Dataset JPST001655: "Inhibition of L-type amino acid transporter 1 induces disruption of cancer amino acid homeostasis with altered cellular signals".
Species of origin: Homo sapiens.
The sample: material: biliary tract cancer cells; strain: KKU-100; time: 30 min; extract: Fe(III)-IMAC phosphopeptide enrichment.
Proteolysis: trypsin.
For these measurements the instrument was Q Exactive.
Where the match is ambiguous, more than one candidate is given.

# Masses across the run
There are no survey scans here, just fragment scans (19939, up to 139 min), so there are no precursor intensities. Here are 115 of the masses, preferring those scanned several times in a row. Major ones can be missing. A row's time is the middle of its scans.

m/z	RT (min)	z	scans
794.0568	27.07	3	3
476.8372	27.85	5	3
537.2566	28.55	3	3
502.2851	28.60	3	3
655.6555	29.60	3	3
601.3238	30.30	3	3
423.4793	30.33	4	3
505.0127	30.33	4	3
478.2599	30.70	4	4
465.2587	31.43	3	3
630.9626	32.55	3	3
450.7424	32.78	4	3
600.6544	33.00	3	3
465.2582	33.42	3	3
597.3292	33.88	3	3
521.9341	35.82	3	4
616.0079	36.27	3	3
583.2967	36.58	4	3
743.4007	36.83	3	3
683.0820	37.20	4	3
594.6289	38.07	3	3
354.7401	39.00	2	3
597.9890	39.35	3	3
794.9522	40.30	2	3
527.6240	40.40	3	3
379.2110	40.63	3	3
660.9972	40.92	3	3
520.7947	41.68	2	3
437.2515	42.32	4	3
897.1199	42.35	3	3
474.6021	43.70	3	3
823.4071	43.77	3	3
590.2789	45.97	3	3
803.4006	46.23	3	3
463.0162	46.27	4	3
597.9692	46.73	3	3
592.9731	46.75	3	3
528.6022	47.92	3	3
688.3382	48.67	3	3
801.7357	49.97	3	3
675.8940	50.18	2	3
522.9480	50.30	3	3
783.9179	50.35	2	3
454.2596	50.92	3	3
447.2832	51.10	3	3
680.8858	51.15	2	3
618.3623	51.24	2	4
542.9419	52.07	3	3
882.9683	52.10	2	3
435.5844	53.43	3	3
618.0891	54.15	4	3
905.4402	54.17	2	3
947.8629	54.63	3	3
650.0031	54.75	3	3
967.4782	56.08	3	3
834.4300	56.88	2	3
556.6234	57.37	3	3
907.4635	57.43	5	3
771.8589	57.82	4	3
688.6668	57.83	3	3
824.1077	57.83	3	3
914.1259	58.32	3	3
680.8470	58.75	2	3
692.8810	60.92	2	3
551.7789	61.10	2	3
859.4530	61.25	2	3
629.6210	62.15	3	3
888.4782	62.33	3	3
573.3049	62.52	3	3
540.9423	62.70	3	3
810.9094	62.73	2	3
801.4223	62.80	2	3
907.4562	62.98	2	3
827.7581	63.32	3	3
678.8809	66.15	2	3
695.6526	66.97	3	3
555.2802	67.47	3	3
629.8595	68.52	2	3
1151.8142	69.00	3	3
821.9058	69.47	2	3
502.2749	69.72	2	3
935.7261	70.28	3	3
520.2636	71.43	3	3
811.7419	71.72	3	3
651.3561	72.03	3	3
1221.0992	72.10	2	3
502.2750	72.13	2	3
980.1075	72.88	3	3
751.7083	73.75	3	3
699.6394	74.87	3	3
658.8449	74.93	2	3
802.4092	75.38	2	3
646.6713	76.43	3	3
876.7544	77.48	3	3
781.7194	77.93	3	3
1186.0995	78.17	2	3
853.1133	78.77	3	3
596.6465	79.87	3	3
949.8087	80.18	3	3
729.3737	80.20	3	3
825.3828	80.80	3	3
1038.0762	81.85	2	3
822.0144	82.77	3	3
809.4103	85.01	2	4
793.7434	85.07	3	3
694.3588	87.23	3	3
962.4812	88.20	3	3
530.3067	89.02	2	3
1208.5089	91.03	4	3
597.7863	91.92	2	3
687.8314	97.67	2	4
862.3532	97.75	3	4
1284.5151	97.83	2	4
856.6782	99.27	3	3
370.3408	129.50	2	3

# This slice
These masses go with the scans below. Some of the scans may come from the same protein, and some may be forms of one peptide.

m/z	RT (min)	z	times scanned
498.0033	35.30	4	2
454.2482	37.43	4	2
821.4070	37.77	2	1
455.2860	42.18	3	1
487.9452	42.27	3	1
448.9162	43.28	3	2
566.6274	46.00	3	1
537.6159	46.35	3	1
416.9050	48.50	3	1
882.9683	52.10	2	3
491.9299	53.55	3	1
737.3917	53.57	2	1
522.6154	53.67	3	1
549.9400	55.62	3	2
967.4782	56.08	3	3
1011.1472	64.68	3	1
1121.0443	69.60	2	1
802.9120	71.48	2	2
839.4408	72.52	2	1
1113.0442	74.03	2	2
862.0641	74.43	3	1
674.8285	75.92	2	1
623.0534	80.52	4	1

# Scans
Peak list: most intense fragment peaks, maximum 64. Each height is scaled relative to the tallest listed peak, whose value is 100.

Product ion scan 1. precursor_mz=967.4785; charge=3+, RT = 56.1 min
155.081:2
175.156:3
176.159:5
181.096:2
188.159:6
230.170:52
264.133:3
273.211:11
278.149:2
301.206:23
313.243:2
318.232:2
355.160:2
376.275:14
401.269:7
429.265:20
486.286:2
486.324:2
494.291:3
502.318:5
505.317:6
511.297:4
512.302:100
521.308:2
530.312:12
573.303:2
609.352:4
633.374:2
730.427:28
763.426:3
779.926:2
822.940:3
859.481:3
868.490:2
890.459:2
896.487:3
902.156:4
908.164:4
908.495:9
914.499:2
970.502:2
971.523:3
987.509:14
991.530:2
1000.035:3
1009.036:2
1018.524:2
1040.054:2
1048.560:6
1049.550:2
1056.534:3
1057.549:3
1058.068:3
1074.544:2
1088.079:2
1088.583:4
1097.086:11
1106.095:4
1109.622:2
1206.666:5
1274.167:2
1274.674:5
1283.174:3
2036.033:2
Proposed sequence: (+229.16)-AQT(+79.97)PPGPSLS(+79.97)GSK(+229.16)SPC(+57.02)PQEK(+229.16)
How sure: uncertain
Also possible: (+229.16)-AQT(+79.97)PPGPSLSGS(+79.97)K(+229.16)SPC(+57.02)PQEK(+229.16) - outside chance; (+229.16)-AQT(+79.97)PPGPSLSGSK(+229.16)S(+79.97)PC(+57.02)PQEK(+229.16) - outside chance
From: Serine/arginine repetitive matrix protein 2 (SRRM2, Q9UQ35)
Annotated peaks (best match):
155.08	internal PG
230.17	cleaved tag
273.21	a1
301.21	b1
355.16	internal PQE
376.28	y1
401.27	a2
429.27	b2
502.32	internal GSK(+229.16)
505.32	y2
512.30	b3-H3PO4
609.35	b4-H3PO4
633.37	y3
730.43	y4
763.43	b6-H3PO4
822.94	y11-H3PO4 2+
890.46	y5
971.52	y14-H3PO4 2+
987.51	y6
1000.04	y15-H3PO4 2+
1048.56	y16-H3PO4 2+
1056.53	y7-H2O
1074.54	y7
1097.09	y17-H3PO4 2+

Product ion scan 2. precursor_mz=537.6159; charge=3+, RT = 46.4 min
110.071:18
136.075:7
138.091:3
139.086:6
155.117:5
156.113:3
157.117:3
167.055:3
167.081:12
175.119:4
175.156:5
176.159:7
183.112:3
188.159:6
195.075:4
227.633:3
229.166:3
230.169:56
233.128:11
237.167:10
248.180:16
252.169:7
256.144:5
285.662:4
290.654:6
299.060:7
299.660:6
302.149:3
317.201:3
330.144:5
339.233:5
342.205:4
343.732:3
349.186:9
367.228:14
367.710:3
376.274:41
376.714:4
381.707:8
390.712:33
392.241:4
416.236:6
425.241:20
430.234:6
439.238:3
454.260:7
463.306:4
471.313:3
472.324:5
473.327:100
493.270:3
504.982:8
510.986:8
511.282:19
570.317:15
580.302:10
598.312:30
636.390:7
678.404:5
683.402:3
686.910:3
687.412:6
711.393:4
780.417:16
Proposed sequence: (+229.16)-HSGSIS(+79.97)PYPK(+229.16)
How sure: secure
From: Serine/arginine repetitive matrix protein 2 (SRRM2, Q9UQ35)
Annotated peaks:
110.07	imm(H)
136.08	imm(Y)
227.63	b2 2+
230.17	cleaved tag
237.17	y2 2+
256.14	b3 2+
290.65	b4-H2O 2+
299.66	b4 2+
339.23	a1
367.23	b1
376.27	y1
390.71	b6-H3PO4 2+
439.24	b7-H3PO4 2+
454.26	b2
473.33	y2
493.27	b3-H2O
511.28	b3
570.32	a4
580.30	b4-H2O
598.31	b4
636.39	y3
683.40	a5
711.39	b5
780.42	b6-H3PO4

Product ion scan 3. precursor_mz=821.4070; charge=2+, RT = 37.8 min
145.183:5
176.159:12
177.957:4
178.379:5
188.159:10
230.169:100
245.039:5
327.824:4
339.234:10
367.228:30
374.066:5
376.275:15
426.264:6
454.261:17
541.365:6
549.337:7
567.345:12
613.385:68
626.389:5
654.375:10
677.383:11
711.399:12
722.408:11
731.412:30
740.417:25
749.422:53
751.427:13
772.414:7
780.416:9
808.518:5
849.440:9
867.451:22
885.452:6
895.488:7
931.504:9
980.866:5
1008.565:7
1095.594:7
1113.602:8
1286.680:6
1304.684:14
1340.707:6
Proposed sequence: (+229.16)-HSLSGSS(+79.97)PGM(+15.99)K(+229.16)
How sure: favoured
Also possible: (+229.16)-HSLSGS(+79.97)SPGM(+15.99)K(+229.16) - outside chance
From: Serine/arginine repetitive matrix protein 2 (SRRM2, Q9UQ35)
Annotated peaks (best match):
230.17	cleaved tag
339.23	a1
367.23	b1
376.28	y1
426.26	a2
454.26	b2
549.34	b3-H2O
567.35	b3
613.39	y4-CH4SO
654.38	b4
677.38	y4
711.40	b5
772.41	precursor-H3PO4 2+
780.42	b6-H2O
867.45	b7-H3PO4

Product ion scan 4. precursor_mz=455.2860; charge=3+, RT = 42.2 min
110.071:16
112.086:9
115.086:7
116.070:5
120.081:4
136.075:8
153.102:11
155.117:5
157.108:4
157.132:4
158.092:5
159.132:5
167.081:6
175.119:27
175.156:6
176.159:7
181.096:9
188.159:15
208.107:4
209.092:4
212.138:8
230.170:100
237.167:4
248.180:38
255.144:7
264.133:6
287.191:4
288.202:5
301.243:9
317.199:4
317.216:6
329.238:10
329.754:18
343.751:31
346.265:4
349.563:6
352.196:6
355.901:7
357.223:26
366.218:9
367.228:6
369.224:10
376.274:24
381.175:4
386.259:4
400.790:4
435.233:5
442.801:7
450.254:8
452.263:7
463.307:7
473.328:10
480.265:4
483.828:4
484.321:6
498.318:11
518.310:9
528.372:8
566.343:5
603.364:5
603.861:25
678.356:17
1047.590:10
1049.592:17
Proposed sequence: (+229.16)-VK(+229.16)PET(-18.01)PPR
How sure: probable
From: Serine/arginine repetitive matrix protein 2 (SRRM2, Q9UQ35)
Annotated peaks:
112.09	imm(R-NH3)
157.11	y1-H2O
158.09	y1-NH3
175.12	y1
230.17	cleaved tag
255.14	y2-NH3
301.24	a1
329.24	b1
343.75	b2 2+
352.20	y3-NH3
369.22	y3
435.23	y4-NH3
452.26	y4
498.32	b5 2+
518.31	y7 2+
678.36	y6

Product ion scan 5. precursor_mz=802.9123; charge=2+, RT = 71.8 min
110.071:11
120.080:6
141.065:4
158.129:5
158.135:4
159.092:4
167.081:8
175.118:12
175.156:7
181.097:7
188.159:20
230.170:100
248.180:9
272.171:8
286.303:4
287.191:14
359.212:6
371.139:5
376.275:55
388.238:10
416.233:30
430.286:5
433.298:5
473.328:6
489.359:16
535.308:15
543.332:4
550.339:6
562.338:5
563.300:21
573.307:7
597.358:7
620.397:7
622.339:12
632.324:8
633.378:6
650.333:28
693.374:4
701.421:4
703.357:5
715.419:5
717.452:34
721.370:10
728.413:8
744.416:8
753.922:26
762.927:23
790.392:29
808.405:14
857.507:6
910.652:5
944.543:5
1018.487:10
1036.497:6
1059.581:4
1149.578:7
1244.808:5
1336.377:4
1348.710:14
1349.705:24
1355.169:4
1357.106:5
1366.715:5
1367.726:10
Proposed sequence: (+229.16)-GEFSAS(+79.97)PMLK(+229.16)
How sure: secure
From: Serine/arginine repetitive matrix protein 2 (SRRM2, Q9UQ35)
Annotated peaks:
120.08	imm(F)
230.17	cleaved tag
287.19	b1
376.28	y1
388.24	a2
416.23	b2
489.36	y2
535.31	a3
563.30	b3
620.40	y3
622.34	a4
632.32	b4-H2O
650.33	b4
693.37	a5
703.36	b5-H2O
717.45	y4
721.37	b5
753.92	precursor-H3PO4 2+
790.39	b6-H3PO4
857.51	y6-H3PO4
944.54	y7-H3PO4
1018.49	b8-H3PO4

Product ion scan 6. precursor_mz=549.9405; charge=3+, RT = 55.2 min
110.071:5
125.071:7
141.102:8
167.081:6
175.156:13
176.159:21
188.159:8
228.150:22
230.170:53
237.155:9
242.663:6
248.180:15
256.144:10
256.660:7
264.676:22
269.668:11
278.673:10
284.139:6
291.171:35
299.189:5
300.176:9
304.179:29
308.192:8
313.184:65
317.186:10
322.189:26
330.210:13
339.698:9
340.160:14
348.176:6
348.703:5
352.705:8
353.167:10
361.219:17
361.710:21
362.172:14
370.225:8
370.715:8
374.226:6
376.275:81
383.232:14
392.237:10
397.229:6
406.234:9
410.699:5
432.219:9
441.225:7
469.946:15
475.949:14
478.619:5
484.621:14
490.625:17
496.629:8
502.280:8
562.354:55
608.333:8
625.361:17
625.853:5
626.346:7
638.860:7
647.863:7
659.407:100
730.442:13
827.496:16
Proposed sequence: (+229.16)-S(+79.97)RTS(+79.97)PAPWK(+229.16)
How sure: probable
Also possible: (+229.16)-SRT(+79.97)S(+79.97)PAPWK(+229.16) - outside chance
From: Serine/arginine repetitive matrix protein 2 (SRRM2, Q9UQ35)
Annotated peaks (best match):
228.15	b2-H3PO4 2+
230.17	cleaved tag
278.67	b3-H3PO4 2+
330.21	y3 2+
362.17	b4-H3PO4 2+
376.28	y1
410.70	b5-H3PO4 2+
562.35	y2
659.41	y3
730.44	y4
827.50	y5

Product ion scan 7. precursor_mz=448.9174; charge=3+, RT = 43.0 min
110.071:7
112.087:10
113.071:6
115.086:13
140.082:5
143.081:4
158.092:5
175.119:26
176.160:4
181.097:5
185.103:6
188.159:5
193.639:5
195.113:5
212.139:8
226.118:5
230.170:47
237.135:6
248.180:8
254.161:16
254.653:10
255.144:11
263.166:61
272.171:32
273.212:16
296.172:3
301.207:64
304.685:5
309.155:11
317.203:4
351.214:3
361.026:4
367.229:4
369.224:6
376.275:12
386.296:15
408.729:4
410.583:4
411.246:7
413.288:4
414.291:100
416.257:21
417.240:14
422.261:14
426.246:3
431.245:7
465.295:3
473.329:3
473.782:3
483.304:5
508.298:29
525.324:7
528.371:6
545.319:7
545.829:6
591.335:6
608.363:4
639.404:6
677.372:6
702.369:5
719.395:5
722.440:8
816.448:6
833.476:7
Proposed sequence: (+229.16)-ALPQT(+79.97)PRPR
How sure: secure
From: Serine/arginine repetitive matrix protein 2 (SRRM2, Q9UQ35)
Annotated peaks:
112.09	imm(R-NH3)
158.09	y1-NH3
175.12	y1
226.12	internal PQ
230.17	cleaved tag
254.16	y2-H2O
254.65	y4-NH3 2+
255.14	y2-NH3
263.17	y4 2+
272.17	y2
273.21	a1
301.21	b1
304.69	y5-H3PO4 2+
351.21	internal PRP
386.30	a2
411.25	y3-NH3
414.29	b2
416.26	precursor-H3PO4 3+
417.24	y7-H3PO4 2+
473.78	y8-H3PO4 2+
508.30	y4-NH3
525.32	y4
608.36	y5-H3PO4
639.40	b4
722.44	b5-H3PO4
833.48	y7-H3PO4

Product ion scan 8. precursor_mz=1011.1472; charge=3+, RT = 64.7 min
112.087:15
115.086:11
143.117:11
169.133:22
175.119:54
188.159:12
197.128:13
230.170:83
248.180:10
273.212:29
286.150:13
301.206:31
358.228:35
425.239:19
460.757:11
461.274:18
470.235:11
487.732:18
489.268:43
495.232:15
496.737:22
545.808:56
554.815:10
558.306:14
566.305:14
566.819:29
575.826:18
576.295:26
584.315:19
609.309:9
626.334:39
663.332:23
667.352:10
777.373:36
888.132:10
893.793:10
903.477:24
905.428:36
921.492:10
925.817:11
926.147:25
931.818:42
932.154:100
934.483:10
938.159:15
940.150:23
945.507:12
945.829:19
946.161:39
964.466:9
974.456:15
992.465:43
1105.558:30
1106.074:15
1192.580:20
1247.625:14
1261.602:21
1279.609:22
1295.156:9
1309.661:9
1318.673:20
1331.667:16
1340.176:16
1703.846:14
Proposed sequence: (+229.16)-AGMSSNQSISSPVLDAVPRT(+79.97)PS(+79.97)RER
How sure: probable
Also possible: (+229.16)-AGMSSNQSISS(+79.97)PVLDAVPRTPS(+79.97)RER - outside chance
From: Serine/arginine repetitive matrix protein 2 (SRRM2, Q9UQ35)
Annotated peaks (best match):
112.09	imm(R-NH3)
175.12	y1
230.17	cleaved tag
273.21	a1
286.15	y2-H2O
301.21	b1
358.23	b2
425.24	internal PVLD
461.27	a3
489.27	b3
576.30	b4
626.33	y5-H3PO4
663.33	b5
777.37	b6
905.43	b7
964.47	a8
974.46	b8-H2O
992.47	b8
1105.56	b9
1192.58	b10
1261.60	b11-H2O
1279.61	b11
1703.85	b15

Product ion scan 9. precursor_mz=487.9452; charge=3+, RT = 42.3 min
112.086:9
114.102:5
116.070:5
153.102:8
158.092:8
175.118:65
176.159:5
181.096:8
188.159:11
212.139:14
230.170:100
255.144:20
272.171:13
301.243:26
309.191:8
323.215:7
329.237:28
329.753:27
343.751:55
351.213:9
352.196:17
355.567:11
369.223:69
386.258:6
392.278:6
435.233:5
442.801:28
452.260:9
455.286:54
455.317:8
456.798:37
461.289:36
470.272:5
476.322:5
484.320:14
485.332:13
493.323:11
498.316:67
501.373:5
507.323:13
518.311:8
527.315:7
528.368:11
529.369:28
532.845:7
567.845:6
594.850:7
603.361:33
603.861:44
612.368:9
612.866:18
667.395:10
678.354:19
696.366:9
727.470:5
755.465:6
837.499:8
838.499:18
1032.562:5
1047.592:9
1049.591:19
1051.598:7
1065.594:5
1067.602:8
Against scan 4, the neutral mass is about 97.98 Da heavier. Shared peaks include scan 4's b1, b2 2+, y1 and y3.
Proposed sequence: (+229.16)-VK(+229.16)PET(+79.97)PPR
How sure: secure
From: Serine/arginine repetitive matrix protein 2 (SRRM2, Q9UQ35)
Annotated peaks:
112.09	imm(R-NH3)
158.09	y1-NH3
175.12	y1
230.17	cleaved tag
255.14	y2-NH3
272.17	y2
301.24	a1
329.24	b1
343.75	b2 2+
351.21	y3-H2O
352.20	y3-NH3
369.22	y3
392.28	b3 2+
452.26	y4-H3PO4
455.29	precursor-H3PO4 3+
455.32	internal K(+229.16)P
456.80	b4 2+
498.32	b5-H3PO4 2+
518.31	y7-H3PO4 2+
678.35	y6-H3PO4

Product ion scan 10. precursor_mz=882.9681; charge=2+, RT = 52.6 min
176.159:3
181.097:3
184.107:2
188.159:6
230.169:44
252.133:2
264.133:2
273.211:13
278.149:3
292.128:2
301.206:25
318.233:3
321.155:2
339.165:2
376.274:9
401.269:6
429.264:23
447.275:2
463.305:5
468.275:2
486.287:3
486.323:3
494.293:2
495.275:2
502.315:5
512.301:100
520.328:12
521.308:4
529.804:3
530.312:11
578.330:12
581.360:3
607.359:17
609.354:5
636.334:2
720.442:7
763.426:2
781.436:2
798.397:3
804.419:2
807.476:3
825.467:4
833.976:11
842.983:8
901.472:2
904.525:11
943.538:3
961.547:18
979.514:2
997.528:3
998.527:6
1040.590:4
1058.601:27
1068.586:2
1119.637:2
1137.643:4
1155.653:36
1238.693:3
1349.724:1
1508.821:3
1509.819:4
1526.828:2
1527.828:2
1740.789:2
Proposed sequence: (+229.16)-AQT(+79.97)PPGPSLSGSK(+229.16)
How sure: secure
From: Serine/arginine repetitive matrix protein 2 (SRRM2, Q9UQ35)
Annotated peaks:
230.17	cleaved tag
252.13	internal PPG
273.21	a1
301.21	b1
339.17	internal PGPS
376.27	y1
401.27	a2
429.26	b2
463.31	y2
502.32	y3-H2O
512.30	b3-H3PO4
520.33	y3
529.80	y9 2+
578.33	y10 2+
607.36	y4
609.35	b4-H3PO4
720.44	y5
763.43	b6-H3PO4
807.48	y6
833.98	precursor-H3PO4 2+
904.53	y7
943.54	y8-H2O
961.55	y8
1040.59	y9-H2O
1058.60	y9
1137.64	y10-H2O
1155.65	y10
1238.69	y11-H3PO4

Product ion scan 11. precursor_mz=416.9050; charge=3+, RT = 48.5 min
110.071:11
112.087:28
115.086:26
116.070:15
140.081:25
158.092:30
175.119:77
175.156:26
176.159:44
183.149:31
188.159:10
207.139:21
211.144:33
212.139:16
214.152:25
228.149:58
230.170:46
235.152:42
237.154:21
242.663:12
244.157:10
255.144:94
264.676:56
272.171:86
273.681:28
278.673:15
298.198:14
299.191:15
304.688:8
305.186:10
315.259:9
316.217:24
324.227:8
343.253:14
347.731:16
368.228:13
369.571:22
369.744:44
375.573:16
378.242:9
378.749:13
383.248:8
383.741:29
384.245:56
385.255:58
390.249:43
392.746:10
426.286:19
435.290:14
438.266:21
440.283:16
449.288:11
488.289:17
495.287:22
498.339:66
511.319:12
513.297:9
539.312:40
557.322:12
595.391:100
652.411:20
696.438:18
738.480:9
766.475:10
Proposed sequence: (+229.16)-S(+79.97)RTPLLPR
How sure: probable
From: Serine/arginine repetitive matrix protein 2 (SRRM2, Q9UQ35)
Annotated peaks:
112.09	imm(R-NH3)
158.09	y1-NH3
175.12	y1
183.15	internal PL-CO
211.14	internal PL
228.15	b2-H3PO4 2+
230.17	cleaved tag
255.14	y2-NH3
272.17	y2
278.67	b3-H3PO4 2+
298.20	y5 2+
324.23	internal PLL
368.23	y3-NH3
383.74	b5-H3PO4 2+
384.25	precursor-H3PO4 3+
385.26	y3
440.28	b6-H3PO4 2+
498.34	y4
595.39	y5
696.44	y6
766.48	b5-H3PO4

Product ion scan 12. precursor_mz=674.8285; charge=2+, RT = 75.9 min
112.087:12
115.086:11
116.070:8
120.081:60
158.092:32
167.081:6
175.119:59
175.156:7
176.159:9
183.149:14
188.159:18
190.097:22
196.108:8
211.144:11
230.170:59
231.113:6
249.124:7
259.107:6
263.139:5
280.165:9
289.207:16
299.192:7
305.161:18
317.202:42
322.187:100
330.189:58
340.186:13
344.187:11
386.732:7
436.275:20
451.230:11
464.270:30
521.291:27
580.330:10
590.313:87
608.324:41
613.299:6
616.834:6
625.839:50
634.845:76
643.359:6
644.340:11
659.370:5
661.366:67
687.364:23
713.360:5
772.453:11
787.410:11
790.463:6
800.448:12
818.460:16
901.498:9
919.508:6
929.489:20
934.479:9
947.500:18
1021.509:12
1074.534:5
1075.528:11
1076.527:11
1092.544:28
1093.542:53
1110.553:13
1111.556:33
Proposed sequence: (+229.16)-SFGS(+79.97)PLEFR
How sure: secure
From: Serine/arginine repetitive matrix protein 2 (SRRM2, Q9UQ35)
Annotated peaks:
112.09	imm(R-NH3)
120.08	imm(F)
158.09	y1-NH3
175.12	y1
183.15	internal PL-CO
211.14	internal PL
230.17	cleaved tag
289.21	a1
305.16	y2-NH3
317.20	b1
322.19	y2
340.19	internal PLE
436.28	a2
451.23	y3
464.27	b2
521.29	b3
590.31	b4-H3PO4
625.84	precursor-H3PO4 2+
643.36	y5-H2O
644.34	y5-NH3
661.37	y5
687.36	b5-H3PO4
787.41	y7-H3PO4
800.45	b6-H3PO4
929.49	b7-H3PO4
934.48	y8-H3PO4

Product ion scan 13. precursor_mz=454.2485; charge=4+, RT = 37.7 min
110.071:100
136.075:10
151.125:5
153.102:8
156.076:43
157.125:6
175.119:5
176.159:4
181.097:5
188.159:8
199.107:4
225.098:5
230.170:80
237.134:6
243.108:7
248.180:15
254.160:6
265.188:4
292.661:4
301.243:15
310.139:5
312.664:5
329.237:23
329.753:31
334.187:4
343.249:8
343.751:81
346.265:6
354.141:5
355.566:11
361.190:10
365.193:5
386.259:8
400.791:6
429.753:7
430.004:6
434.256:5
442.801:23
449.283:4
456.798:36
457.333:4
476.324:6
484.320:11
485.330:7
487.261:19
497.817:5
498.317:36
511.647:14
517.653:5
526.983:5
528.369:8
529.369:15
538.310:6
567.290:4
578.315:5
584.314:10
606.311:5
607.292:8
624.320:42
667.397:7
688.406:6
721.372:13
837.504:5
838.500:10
Relative to scan 9, this peptide measures about 352.15 Da heavier. Recurring here: scan 9's b1, b2 2+ and b4 2+. Moved by the same mass: that scan's y2 to 624.32 (y5 here), y3 to 721.37 (y6 here).
Proposed sequence: (+229.16)-VK(+229.16)PET(+79.97)PPRQSH
How sure: secure
From: Serine/arginine repetitive matrix protein 2 (SRRM2, Q9UQ35)
Annotated peaks:
110.07	imm(H)
156.08	y1
225.10	y2-H2O
230.17	cleaved tag
243.11	y2
254.16	internal PR
301.24	a1
312.66	y5 2+
329.24	b1
343.75	b2 2+
354.14	y3-NH3
361.19	y6 2+
429.75	precursor-H3PO4 4+
430.00	precursor-H3PO4 4+ iso1
456.80	b4 2+
498.32	b5-H3PO4 2+
606.31	y5-H2O
607.29	y5-NH3
624.32	y5
721.37	y6

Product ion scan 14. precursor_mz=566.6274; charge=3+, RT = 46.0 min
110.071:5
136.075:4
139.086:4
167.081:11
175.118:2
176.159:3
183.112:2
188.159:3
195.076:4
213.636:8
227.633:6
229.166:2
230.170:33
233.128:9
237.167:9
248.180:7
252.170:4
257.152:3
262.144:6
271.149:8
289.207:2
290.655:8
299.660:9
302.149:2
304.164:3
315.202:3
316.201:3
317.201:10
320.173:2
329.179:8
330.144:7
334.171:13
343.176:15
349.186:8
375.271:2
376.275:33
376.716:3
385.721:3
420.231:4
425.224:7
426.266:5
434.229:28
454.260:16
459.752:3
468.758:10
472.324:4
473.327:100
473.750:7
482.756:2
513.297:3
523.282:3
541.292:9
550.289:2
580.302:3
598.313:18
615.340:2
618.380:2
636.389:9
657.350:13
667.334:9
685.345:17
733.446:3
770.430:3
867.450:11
Compared with scan 2, the neutral mass is about 87.03 Da heavier. The peaks in common include scan 2's y1, y2, y2 2+ and y3. Shifted by that mass, divided by the ion's charge: scan 2's b1 to 454.26 (b2 here), b2 to 541.29 (b3 here), b2 2+ to 271.15 (b3 2+ here), b3 to 598.31 (b4 here), b3 2+ to 299.66 (b4 2+ here).
Proposed sequence: (+229.16)-SHSGSIS(+79.97)PYPK(+229.16)
How sure: secure
From: Serine/arginine repetitive matrix protein 2 (SRRM2, Q9UQ35)
Annotated peaks:
110.07	imm(H)
136.08	imm(Y)
227.63	b2 2+
230.17	cleaved tag
237.17	y2 2+
262.14	b3-H2O 2+
271.15	b3 2+
289.21	a1
290.66	b4-H2O 2+
299.66	b4 2+
317.20	b1
334.17	b5-H2O 2+
343.18	b5 2+
376.28	y1
426.27	a2
434.23	b7-H3PO4 2+
454.26	b2
473.33	y2
482.76	b8-H3PO4 2+
513.30	a3
523.28	b3-H2O
541.29	b3
580.30	b4-H2O
598.31	b4
618.38	y3-H2O
636.39	y3
657.35	a5
667.33	b5-H2O
685.35	b5
733.45	y4
867.45	b7-H3PO4

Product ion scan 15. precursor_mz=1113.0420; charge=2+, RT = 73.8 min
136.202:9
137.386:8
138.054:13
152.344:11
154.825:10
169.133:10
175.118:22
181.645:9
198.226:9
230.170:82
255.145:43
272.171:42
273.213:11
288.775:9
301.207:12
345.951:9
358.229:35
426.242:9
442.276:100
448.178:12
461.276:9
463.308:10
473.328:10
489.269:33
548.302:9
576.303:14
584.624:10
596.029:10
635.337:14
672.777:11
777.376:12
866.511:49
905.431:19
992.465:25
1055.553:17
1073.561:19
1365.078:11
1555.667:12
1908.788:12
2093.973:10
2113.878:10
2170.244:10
Compared with scan 8, this peptide measures about 806.35 Da lighter. Recurring here: that scan's b1, b2, b3, b4, b6, b7, b8 and y1.
Proposed sequence: (+229.16)-AGMSSNQSISS(+79.97)PVLDAVPR
How sure: favoured
Also possible: (+229.16)-AGMSSNQSIS(+79.97)SPVLDAVPR - outside chance
From: Serine/arginine repetitive matrix protein 2 (SRRM2, Q9UQ35)
Annotated peaks (best match):
175.12	y1
230.17	cleaved tag
255.15	y2-NH3
272.17	y2
273.21	a1
301.21	b1
358.23	b2
442.28	y4
461.28	a3
489.27	b3
548.30	a4
576.30	b4
777.38	b6
866.51	y8
905.43	b7
992.47	b8

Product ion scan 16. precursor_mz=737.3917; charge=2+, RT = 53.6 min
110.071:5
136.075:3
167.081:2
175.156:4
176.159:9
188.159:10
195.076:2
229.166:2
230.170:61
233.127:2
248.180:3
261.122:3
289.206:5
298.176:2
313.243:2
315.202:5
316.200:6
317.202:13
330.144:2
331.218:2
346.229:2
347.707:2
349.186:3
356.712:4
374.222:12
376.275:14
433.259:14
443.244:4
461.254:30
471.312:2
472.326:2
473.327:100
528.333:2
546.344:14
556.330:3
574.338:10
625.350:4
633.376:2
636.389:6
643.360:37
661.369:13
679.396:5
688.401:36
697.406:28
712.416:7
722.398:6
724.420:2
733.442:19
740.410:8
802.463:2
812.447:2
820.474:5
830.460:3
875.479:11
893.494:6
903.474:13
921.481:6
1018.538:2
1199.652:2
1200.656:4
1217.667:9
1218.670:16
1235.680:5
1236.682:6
Relative to scan 2, this peptide measures about 137.06 Da lighter. Shared peaks include scan 2's y1, y2 and y3. Moved by the same mass: scan 2's b2 to 317.20 (b1 here), b3 to 374.22 (b2 here), b4 to 461.25 (b3 here), b5 to 574.34 (b4 here).
Proposed sequence: (+229.16)-SGSIS(+79.97)PYPK(+229.16)
How sure: secure
From: Serine/arginine repetitive matrix protein 2 (SRRM2, Q9UQ35)
Annotated peaks:
136.08	imm(Y)
230.17	cleaved tag
233.13	internal PY-CO
261.12	internal PY
289.21	a1
317.20	b1
346.23	a2
374.22	b2
376.28	y1
433.26	a3
443.24	b3-H2O
461.25	b3
473.33	y2
546.34	a4
556.33	b4-H2O
574.34	b4
636.39	y3
643.36	b5-H3PO4
688.40	precursor-H3PO4 2+
733.44	y4
740.41	b6-H3PO4
802.46	y5-H3PO4
903.47	b7-H3PO4

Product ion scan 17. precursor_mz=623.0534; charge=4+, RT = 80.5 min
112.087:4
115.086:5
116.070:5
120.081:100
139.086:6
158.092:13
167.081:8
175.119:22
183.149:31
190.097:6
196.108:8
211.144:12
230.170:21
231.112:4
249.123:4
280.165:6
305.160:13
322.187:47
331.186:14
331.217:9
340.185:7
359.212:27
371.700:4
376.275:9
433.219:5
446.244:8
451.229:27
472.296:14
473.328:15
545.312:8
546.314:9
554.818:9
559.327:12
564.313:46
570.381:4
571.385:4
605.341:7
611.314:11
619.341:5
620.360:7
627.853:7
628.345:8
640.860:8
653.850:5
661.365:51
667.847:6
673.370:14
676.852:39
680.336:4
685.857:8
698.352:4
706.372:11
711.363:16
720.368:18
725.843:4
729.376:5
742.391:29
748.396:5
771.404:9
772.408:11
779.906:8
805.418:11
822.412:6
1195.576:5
Against scan 12, the neutral mass is about 1140.54 Da heavier. The peaks in common include that scan's y1, y2, y3 and y5.
Proposed sequence: (+229.16)-ELSNSPLREN(+0.98)S(+79.97)FGSPLEFR
How sure: favoured
Also possible: (+229.16)-ELSNS(+79.97)PLRENSFGSPLEFR with an M+1 precursor - outside chance
From: Serine/arginine repetitive matrix protein 2 (SRRM2, Q9UQ35)
Annotated peaks (best match):
112.09	imm(R-NH3)
120.08	imm(F)
158.09	y1-NH3
175.12	y1
183.15	internal PL-CO
211.14	internal PL
230.17	cleaved tag
305.16	y2-NH3
322.19	y2
331.19	y5 2+
331.22	a1
340.19	internal PLE
359.21	b1
433.22	y3-H2O
451.23	y3
472.30	b2
554.82	b8-H2O 2+
559.33	b3
564.31	y4
611.31	internal PLREN(+0.98)
619.34	b9-H2O 2+
628.35	b9 2+
661.37	y5
673.37	b4
676.85	b10-H2O 2+
685.86	b10 2+
720.37	b11-H3PO4 2+
742.39	b5-H2O
748.40	y6
805.42	y7
822.41	b13-H3PO4 2+

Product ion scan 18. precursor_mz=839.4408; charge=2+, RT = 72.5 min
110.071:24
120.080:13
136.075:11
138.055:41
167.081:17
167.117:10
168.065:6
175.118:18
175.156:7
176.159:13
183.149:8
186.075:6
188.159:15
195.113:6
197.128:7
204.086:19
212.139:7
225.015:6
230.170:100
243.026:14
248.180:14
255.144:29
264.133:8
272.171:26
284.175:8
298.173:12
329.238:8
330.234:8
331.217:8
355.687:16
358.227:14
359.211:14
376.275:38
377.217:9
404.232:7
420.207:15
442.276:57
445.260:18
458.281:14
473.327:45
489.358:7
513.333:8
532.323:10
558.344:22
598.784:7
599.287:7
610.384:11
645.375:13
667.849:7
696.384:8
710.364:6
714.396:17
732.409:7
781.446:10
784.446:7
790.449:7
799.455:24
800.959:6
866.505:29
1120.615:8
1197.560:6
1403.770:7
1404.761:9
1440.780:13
Proposed sequence: (+229.16)-QSISS(+79.97)PVLDAVPR
How sure: secure
From: Serine/arginine repetitive matrix protein 2 (SRRM2, Q9UQ35)
Annotated peaks:
175.12	y1
230.17	cleaved tag
255.14	y2-NH3
272.17	y2
330.23	a1
358.23	b1
442.28	y4
445.26	b2
558.34	b3
645.38	b4
714.40	b5-H3PO4
790.45	precursor-H3PO4 2+
866.51	y8

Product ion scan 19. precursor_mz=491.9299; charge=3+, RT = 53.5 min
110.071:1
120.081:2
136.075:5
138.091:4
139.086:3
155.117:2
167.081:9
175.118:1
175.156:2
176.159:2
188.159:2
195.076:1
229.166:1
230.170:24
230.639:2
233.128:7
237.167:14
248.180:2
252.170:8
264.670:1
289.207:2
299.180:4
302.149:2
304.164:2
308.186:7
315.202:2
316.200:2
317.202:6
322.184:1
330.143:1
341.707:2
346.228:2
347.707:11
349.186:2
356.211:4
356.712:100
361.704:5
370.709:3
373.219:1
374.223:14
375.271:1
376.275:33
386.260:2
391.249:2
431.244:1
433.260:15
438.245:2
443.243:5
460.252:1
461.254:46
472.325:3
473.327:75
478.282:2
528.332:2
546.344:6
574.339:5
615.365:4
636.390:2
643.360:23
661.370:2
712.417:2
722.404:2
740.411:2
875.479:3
Same neutral mass as scan 16, at another charge and at about the same time. The peaks in common include scan 16's b1, b2, b3, b4, y1, y2 and y3.
Proposed sequence: (+229.16)-SGSIS(+79.97)PYPK(+229.16)
How sure: secure
From: Serine/arginine repetitive matrix protein 2 (SRRM2, Q9UQ35)
Annotated peaks:
136.08	imm(Y)
230.17	cleaved tag
237.17	y2 2+
289.21	a1
317.20	b1
346.23	a2
356.21	b2-H2O
374.22	b2
376.28	y1
433.26	a3
443.24	b3-H2O
461.25	b3
473.33	y2
546.34	a4
574.34	b4
636.39	y3
643.36	b5-H3PO4
740.41	b6-H3PO4

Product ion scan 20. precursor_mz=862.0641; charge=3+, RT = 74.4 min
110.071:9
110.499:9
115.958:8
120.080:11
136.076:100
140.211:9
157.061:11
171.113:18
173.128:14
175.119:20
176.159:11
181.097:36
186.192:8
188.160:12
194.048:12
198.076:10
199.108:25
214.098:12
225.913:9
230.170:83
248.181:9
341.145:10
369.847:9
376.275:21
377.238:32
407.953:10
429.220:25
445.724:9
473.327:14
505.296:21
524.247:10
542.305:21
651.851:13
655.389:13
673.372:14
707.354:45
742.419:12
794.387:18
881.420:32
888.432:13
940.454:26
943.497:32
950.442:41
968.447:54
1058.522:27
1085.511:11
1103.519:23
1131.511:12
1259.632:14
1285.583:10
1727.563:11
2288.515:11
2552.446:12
Proposed sequence: (+229.16)-FQSDSSSYPTVDSNSLLGQS(+79.97)R
How sure: secure
From: Serine/arginine repetitive matrix protein 2 (SRRM2, Q9UQ35)
Annotated peaks:
120.08	imm(F)
136.08	imm(Y)
171.11	internal LG
175.12	y1
181.10	internal PT-H2O
199.11	internal PT
230.17	cleaved tag
377.24	b1
429.22	y4-H3PO4
505.30	b2
542.31	y5-H3PO4
655.39	y6-H3PO4
707.35	b4
742.42	y7-H3PO4
794.39	b5
881.42	b6
940.45	a7
943.50	y9-H3PO4
950.44	b7-H2O
968.45	b7
1058.52	y10-H3PO4
1103.52	a8
1131.51	b8

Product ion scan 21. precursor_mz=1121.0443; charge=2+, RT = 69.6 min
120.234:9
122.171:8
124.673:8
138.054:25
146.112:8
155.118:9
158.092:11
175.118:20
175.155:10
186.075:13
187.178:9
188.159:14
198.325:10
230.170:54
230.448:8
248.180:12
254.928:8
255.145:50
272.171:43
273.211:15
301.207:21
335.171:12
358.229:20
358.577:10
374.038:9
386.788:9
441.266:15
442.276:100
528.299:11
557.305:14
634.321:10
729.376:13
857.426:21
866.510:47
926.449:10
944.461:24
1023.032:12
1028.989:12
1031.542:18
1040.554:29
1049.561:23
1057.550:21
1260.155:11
Proposed sequence: (+229.16)-AGM(+15.99)S(+79.97)SNQSISSPVLDAVPR
How sure: uncertain
Also possible: (+229.16)-AGM(+15.99)SS(+79.97)NQSISSPVLDAVPR - outside chance; (+229.16)-AGM(+15.99)SSNQS(+79.97)ISSPVLDAVPR - outside chance
From: Serine/arginine repetitive matrix protein 2 (SRRM2, Q9UQ35)
Annotated peaks (best match):
158.09	y1-NH3
175.12	y1
230.17	cleaved tag
255.15	y2-NH3
272.17	y2
273.21	a1
301.21	b1
358.23	b2
441.27	b3-CH4SO
442.28	y4
557.31	y5
866.51	y8

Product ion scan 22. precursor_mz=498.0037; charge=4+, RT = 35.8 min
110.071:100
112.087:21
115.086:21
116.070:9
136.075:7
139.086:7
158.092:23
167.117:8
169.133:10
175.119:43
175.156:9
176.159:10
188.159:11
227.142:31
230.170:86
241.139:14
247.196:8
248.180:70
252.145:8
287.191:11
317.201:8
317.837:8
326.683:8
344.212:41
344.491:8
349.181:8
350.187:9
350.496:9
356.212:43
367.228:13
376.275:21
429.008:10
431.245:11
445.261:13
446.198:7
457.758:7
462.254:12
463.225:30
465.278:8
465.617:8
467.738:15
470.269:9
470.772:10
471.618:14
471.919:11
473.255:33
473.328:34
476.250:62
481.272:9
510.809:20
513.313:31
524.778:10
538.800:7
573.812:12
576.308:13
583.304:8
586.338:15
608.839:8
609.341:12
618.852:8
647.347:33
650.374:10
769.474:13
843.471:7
Proposed sequence: (+229.16)-NHSGSRT(+79.97)PPVALNSSR
How sure: uncertain
Also possible: (+229.16)-NHS(+79.97)GSRTPPVALNSSR - uncertain; (+229.16)-NHSGS(+79.97)RTPPVALNSSR - outside chance
From: Serine/arginine repetitive matrix protein 2 (SRRM2, Q9UQ35)
Annotated peaks (best match):
110.07	imm(H)
112.09	imm(R-NH3)
158.09	y1-NH3
175.12	y1
230.17	cleaved tag
241.14	b2 2+
344.21	b1
349.18	y3
350.50	b7 3+
446.20	y4-NH3
462.25	y9-NH3 2+
463.23	y4
476.25	b7-H3PO4 2+
481.27	b2
524.78	b8-H3PO4 2+
576.31	y5
647.35	y6
843.47	y8

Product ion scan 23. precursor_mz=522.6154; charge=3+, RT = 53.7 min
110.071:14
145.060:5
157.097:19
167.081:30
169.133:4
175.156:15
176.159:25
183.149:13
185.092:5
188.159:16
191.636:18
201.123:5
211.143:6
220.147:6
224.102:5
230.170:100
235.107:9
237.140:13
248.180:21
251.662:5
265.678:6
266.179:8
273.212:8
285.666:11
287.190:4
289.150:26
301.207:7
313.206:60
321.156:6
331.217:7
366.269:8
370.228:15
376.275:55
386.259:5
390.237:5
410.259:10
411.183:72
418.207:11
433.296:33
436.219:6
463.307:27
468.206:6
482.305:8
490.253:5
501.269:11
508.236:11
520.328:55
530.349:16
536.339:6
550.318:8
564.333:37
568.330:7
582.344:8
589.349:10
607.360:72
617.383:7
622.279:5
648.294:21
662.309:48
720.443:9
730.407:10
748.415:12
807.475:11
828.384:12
Against scan 10, this peptide measures about 199.10 Da lighter. The peaks in common include scan 10's y1, y2, y3, y4, y5 and y6.
Proposed sequence: (+229.16)-T(+79.97)PPGPSLSGSK(+229.16)
How sure: secure
From: Serine/arginine repetitive matrix protein 2 (SRRM2, Q9UQ35)
Annotated peaks:
230.17	cleaved tag
251.66	y3-H2O 2+
376.28	y1
410.26	b2-H3PO4
411.18	b1
436.22	internal PPGPS
463.31	y2
508.24	b2
520.33	y3
564.33	b4-H3PO4
589.35	y4-H2O
607.36	y4
662.31	b4
720.44	y5
748.42	b6-H3PO4
807.48	y6
828.38	b6-H2O

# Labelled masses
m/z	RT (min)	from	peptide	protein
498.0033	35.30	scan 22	(+229.16)-NHSGSRT(+79.97)PPVALNSSR (site uncertain)	SRRM2
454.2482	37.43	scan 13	(+229.16)-VK(+229.16)PET(+79.97)PPRQSH	SRRM2
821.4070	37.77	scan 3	(+229.16)-HSLSGSS(+79.97)PGM(+15.99)K(+229.16) (site uncertain)	SRRM2
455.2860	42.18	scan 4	(+229.16)-VK(+229.16)PET(-18.01)PPR	SRRM2
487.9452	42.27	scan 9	(+229.16)-VK(+229.16)PET(+79.97)PPR	SRRM2
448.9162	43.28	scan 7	(+229.16)-ALPQT(+79.97)PRPR	SRRM2
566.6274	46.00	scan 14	(+229.16)-SHSGSIS(+79.97)PYPK(+229.16)	SRRM2
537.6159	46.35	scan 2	(+229.16)-HSGSIS(+79.97)PYPK(+229.16)	SRRM2
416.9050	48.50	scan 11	(+229.16)-S(+79.97)RTPLLPR	SRRM2
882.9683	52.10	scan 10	(+229.16)-AQT(+79.97)PPGPSLSGSK(+229.16)	SRRM2
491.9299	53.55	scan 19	(+229.16)-SGSIS(+79.97)PYPK(+229.16)	SRRM2
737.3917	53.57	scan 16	(+229.16)-SGSIS(+79.97)PYPK(+229.16)	SRRM2
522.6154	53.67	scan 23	(+229.16)-T(+79.97)PPGPSLSGSK(+229.16)	SRRM2
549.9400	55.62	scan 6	(+229.16)-S(+79.97)RTS(+79.97)PAPWK(+229.16) (site uncertain)	SRRM2
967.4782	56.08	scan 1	(+229.16)-AQT(+79.97)PPGPSLS(+79.97)GSK(+229.16)SPC(+57.02)PQEK(+229.16) (site uncertain)	SRRM2
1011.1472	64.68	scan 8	(+229.16)-AGMSSNQSISSPVLDAVPRT(+79.97)PS(+79.97)RER (site uncertain)	SRRM2
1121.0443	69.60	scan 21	(+229.16)-AGM(+15.99)S(+79.97)SNQSISSPVLDAVPR (site uncertain)	SRRM2
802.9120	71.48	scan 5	(+229.16)-GEFSAS(+79.97)PMLK(+229.16)	SRRM2
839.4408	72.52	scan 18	(+229.16)-QSISS(+79.97)PVLDAVPR	SRRM2
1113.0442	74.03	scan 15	(+229.16)-AGMSSNQSISS(+79.97)PVLDAVPR (site uncertain)	SRRM2
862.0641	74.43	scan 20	(+229.16)-FQSDSSSYPTVDSNSLLGQS(+79.97)R	SRRM2
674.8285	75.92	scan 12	(+229.16)-SFGS(+79.97)PLEFR	SRRM2
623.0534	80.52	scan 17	(+229.16)-ELSNSPLREN(+0.98)S(+79.97)FGSPLEFR (modification uncertain)	SRRM2

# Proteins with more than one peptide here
- Scans 1, 2, 3, 4, 5, 6, 7, 8, 9, 10, 11, 12, 13, 14, 15, 16, 17, 18, 19, 20, 21, 22 and 23: 20 peptides of Serine/arginine repetitive matrix protein 2 (SRRM2, Q9UQ35). These scans cover residues 979-998, 1001-1020, 1119-1128, 1138-1158, 1316-1334, 1394-1418, 1457-1467, 1488-1496, 1854-1862, 2032-2039 and 2098-2113 of its 2752 residues.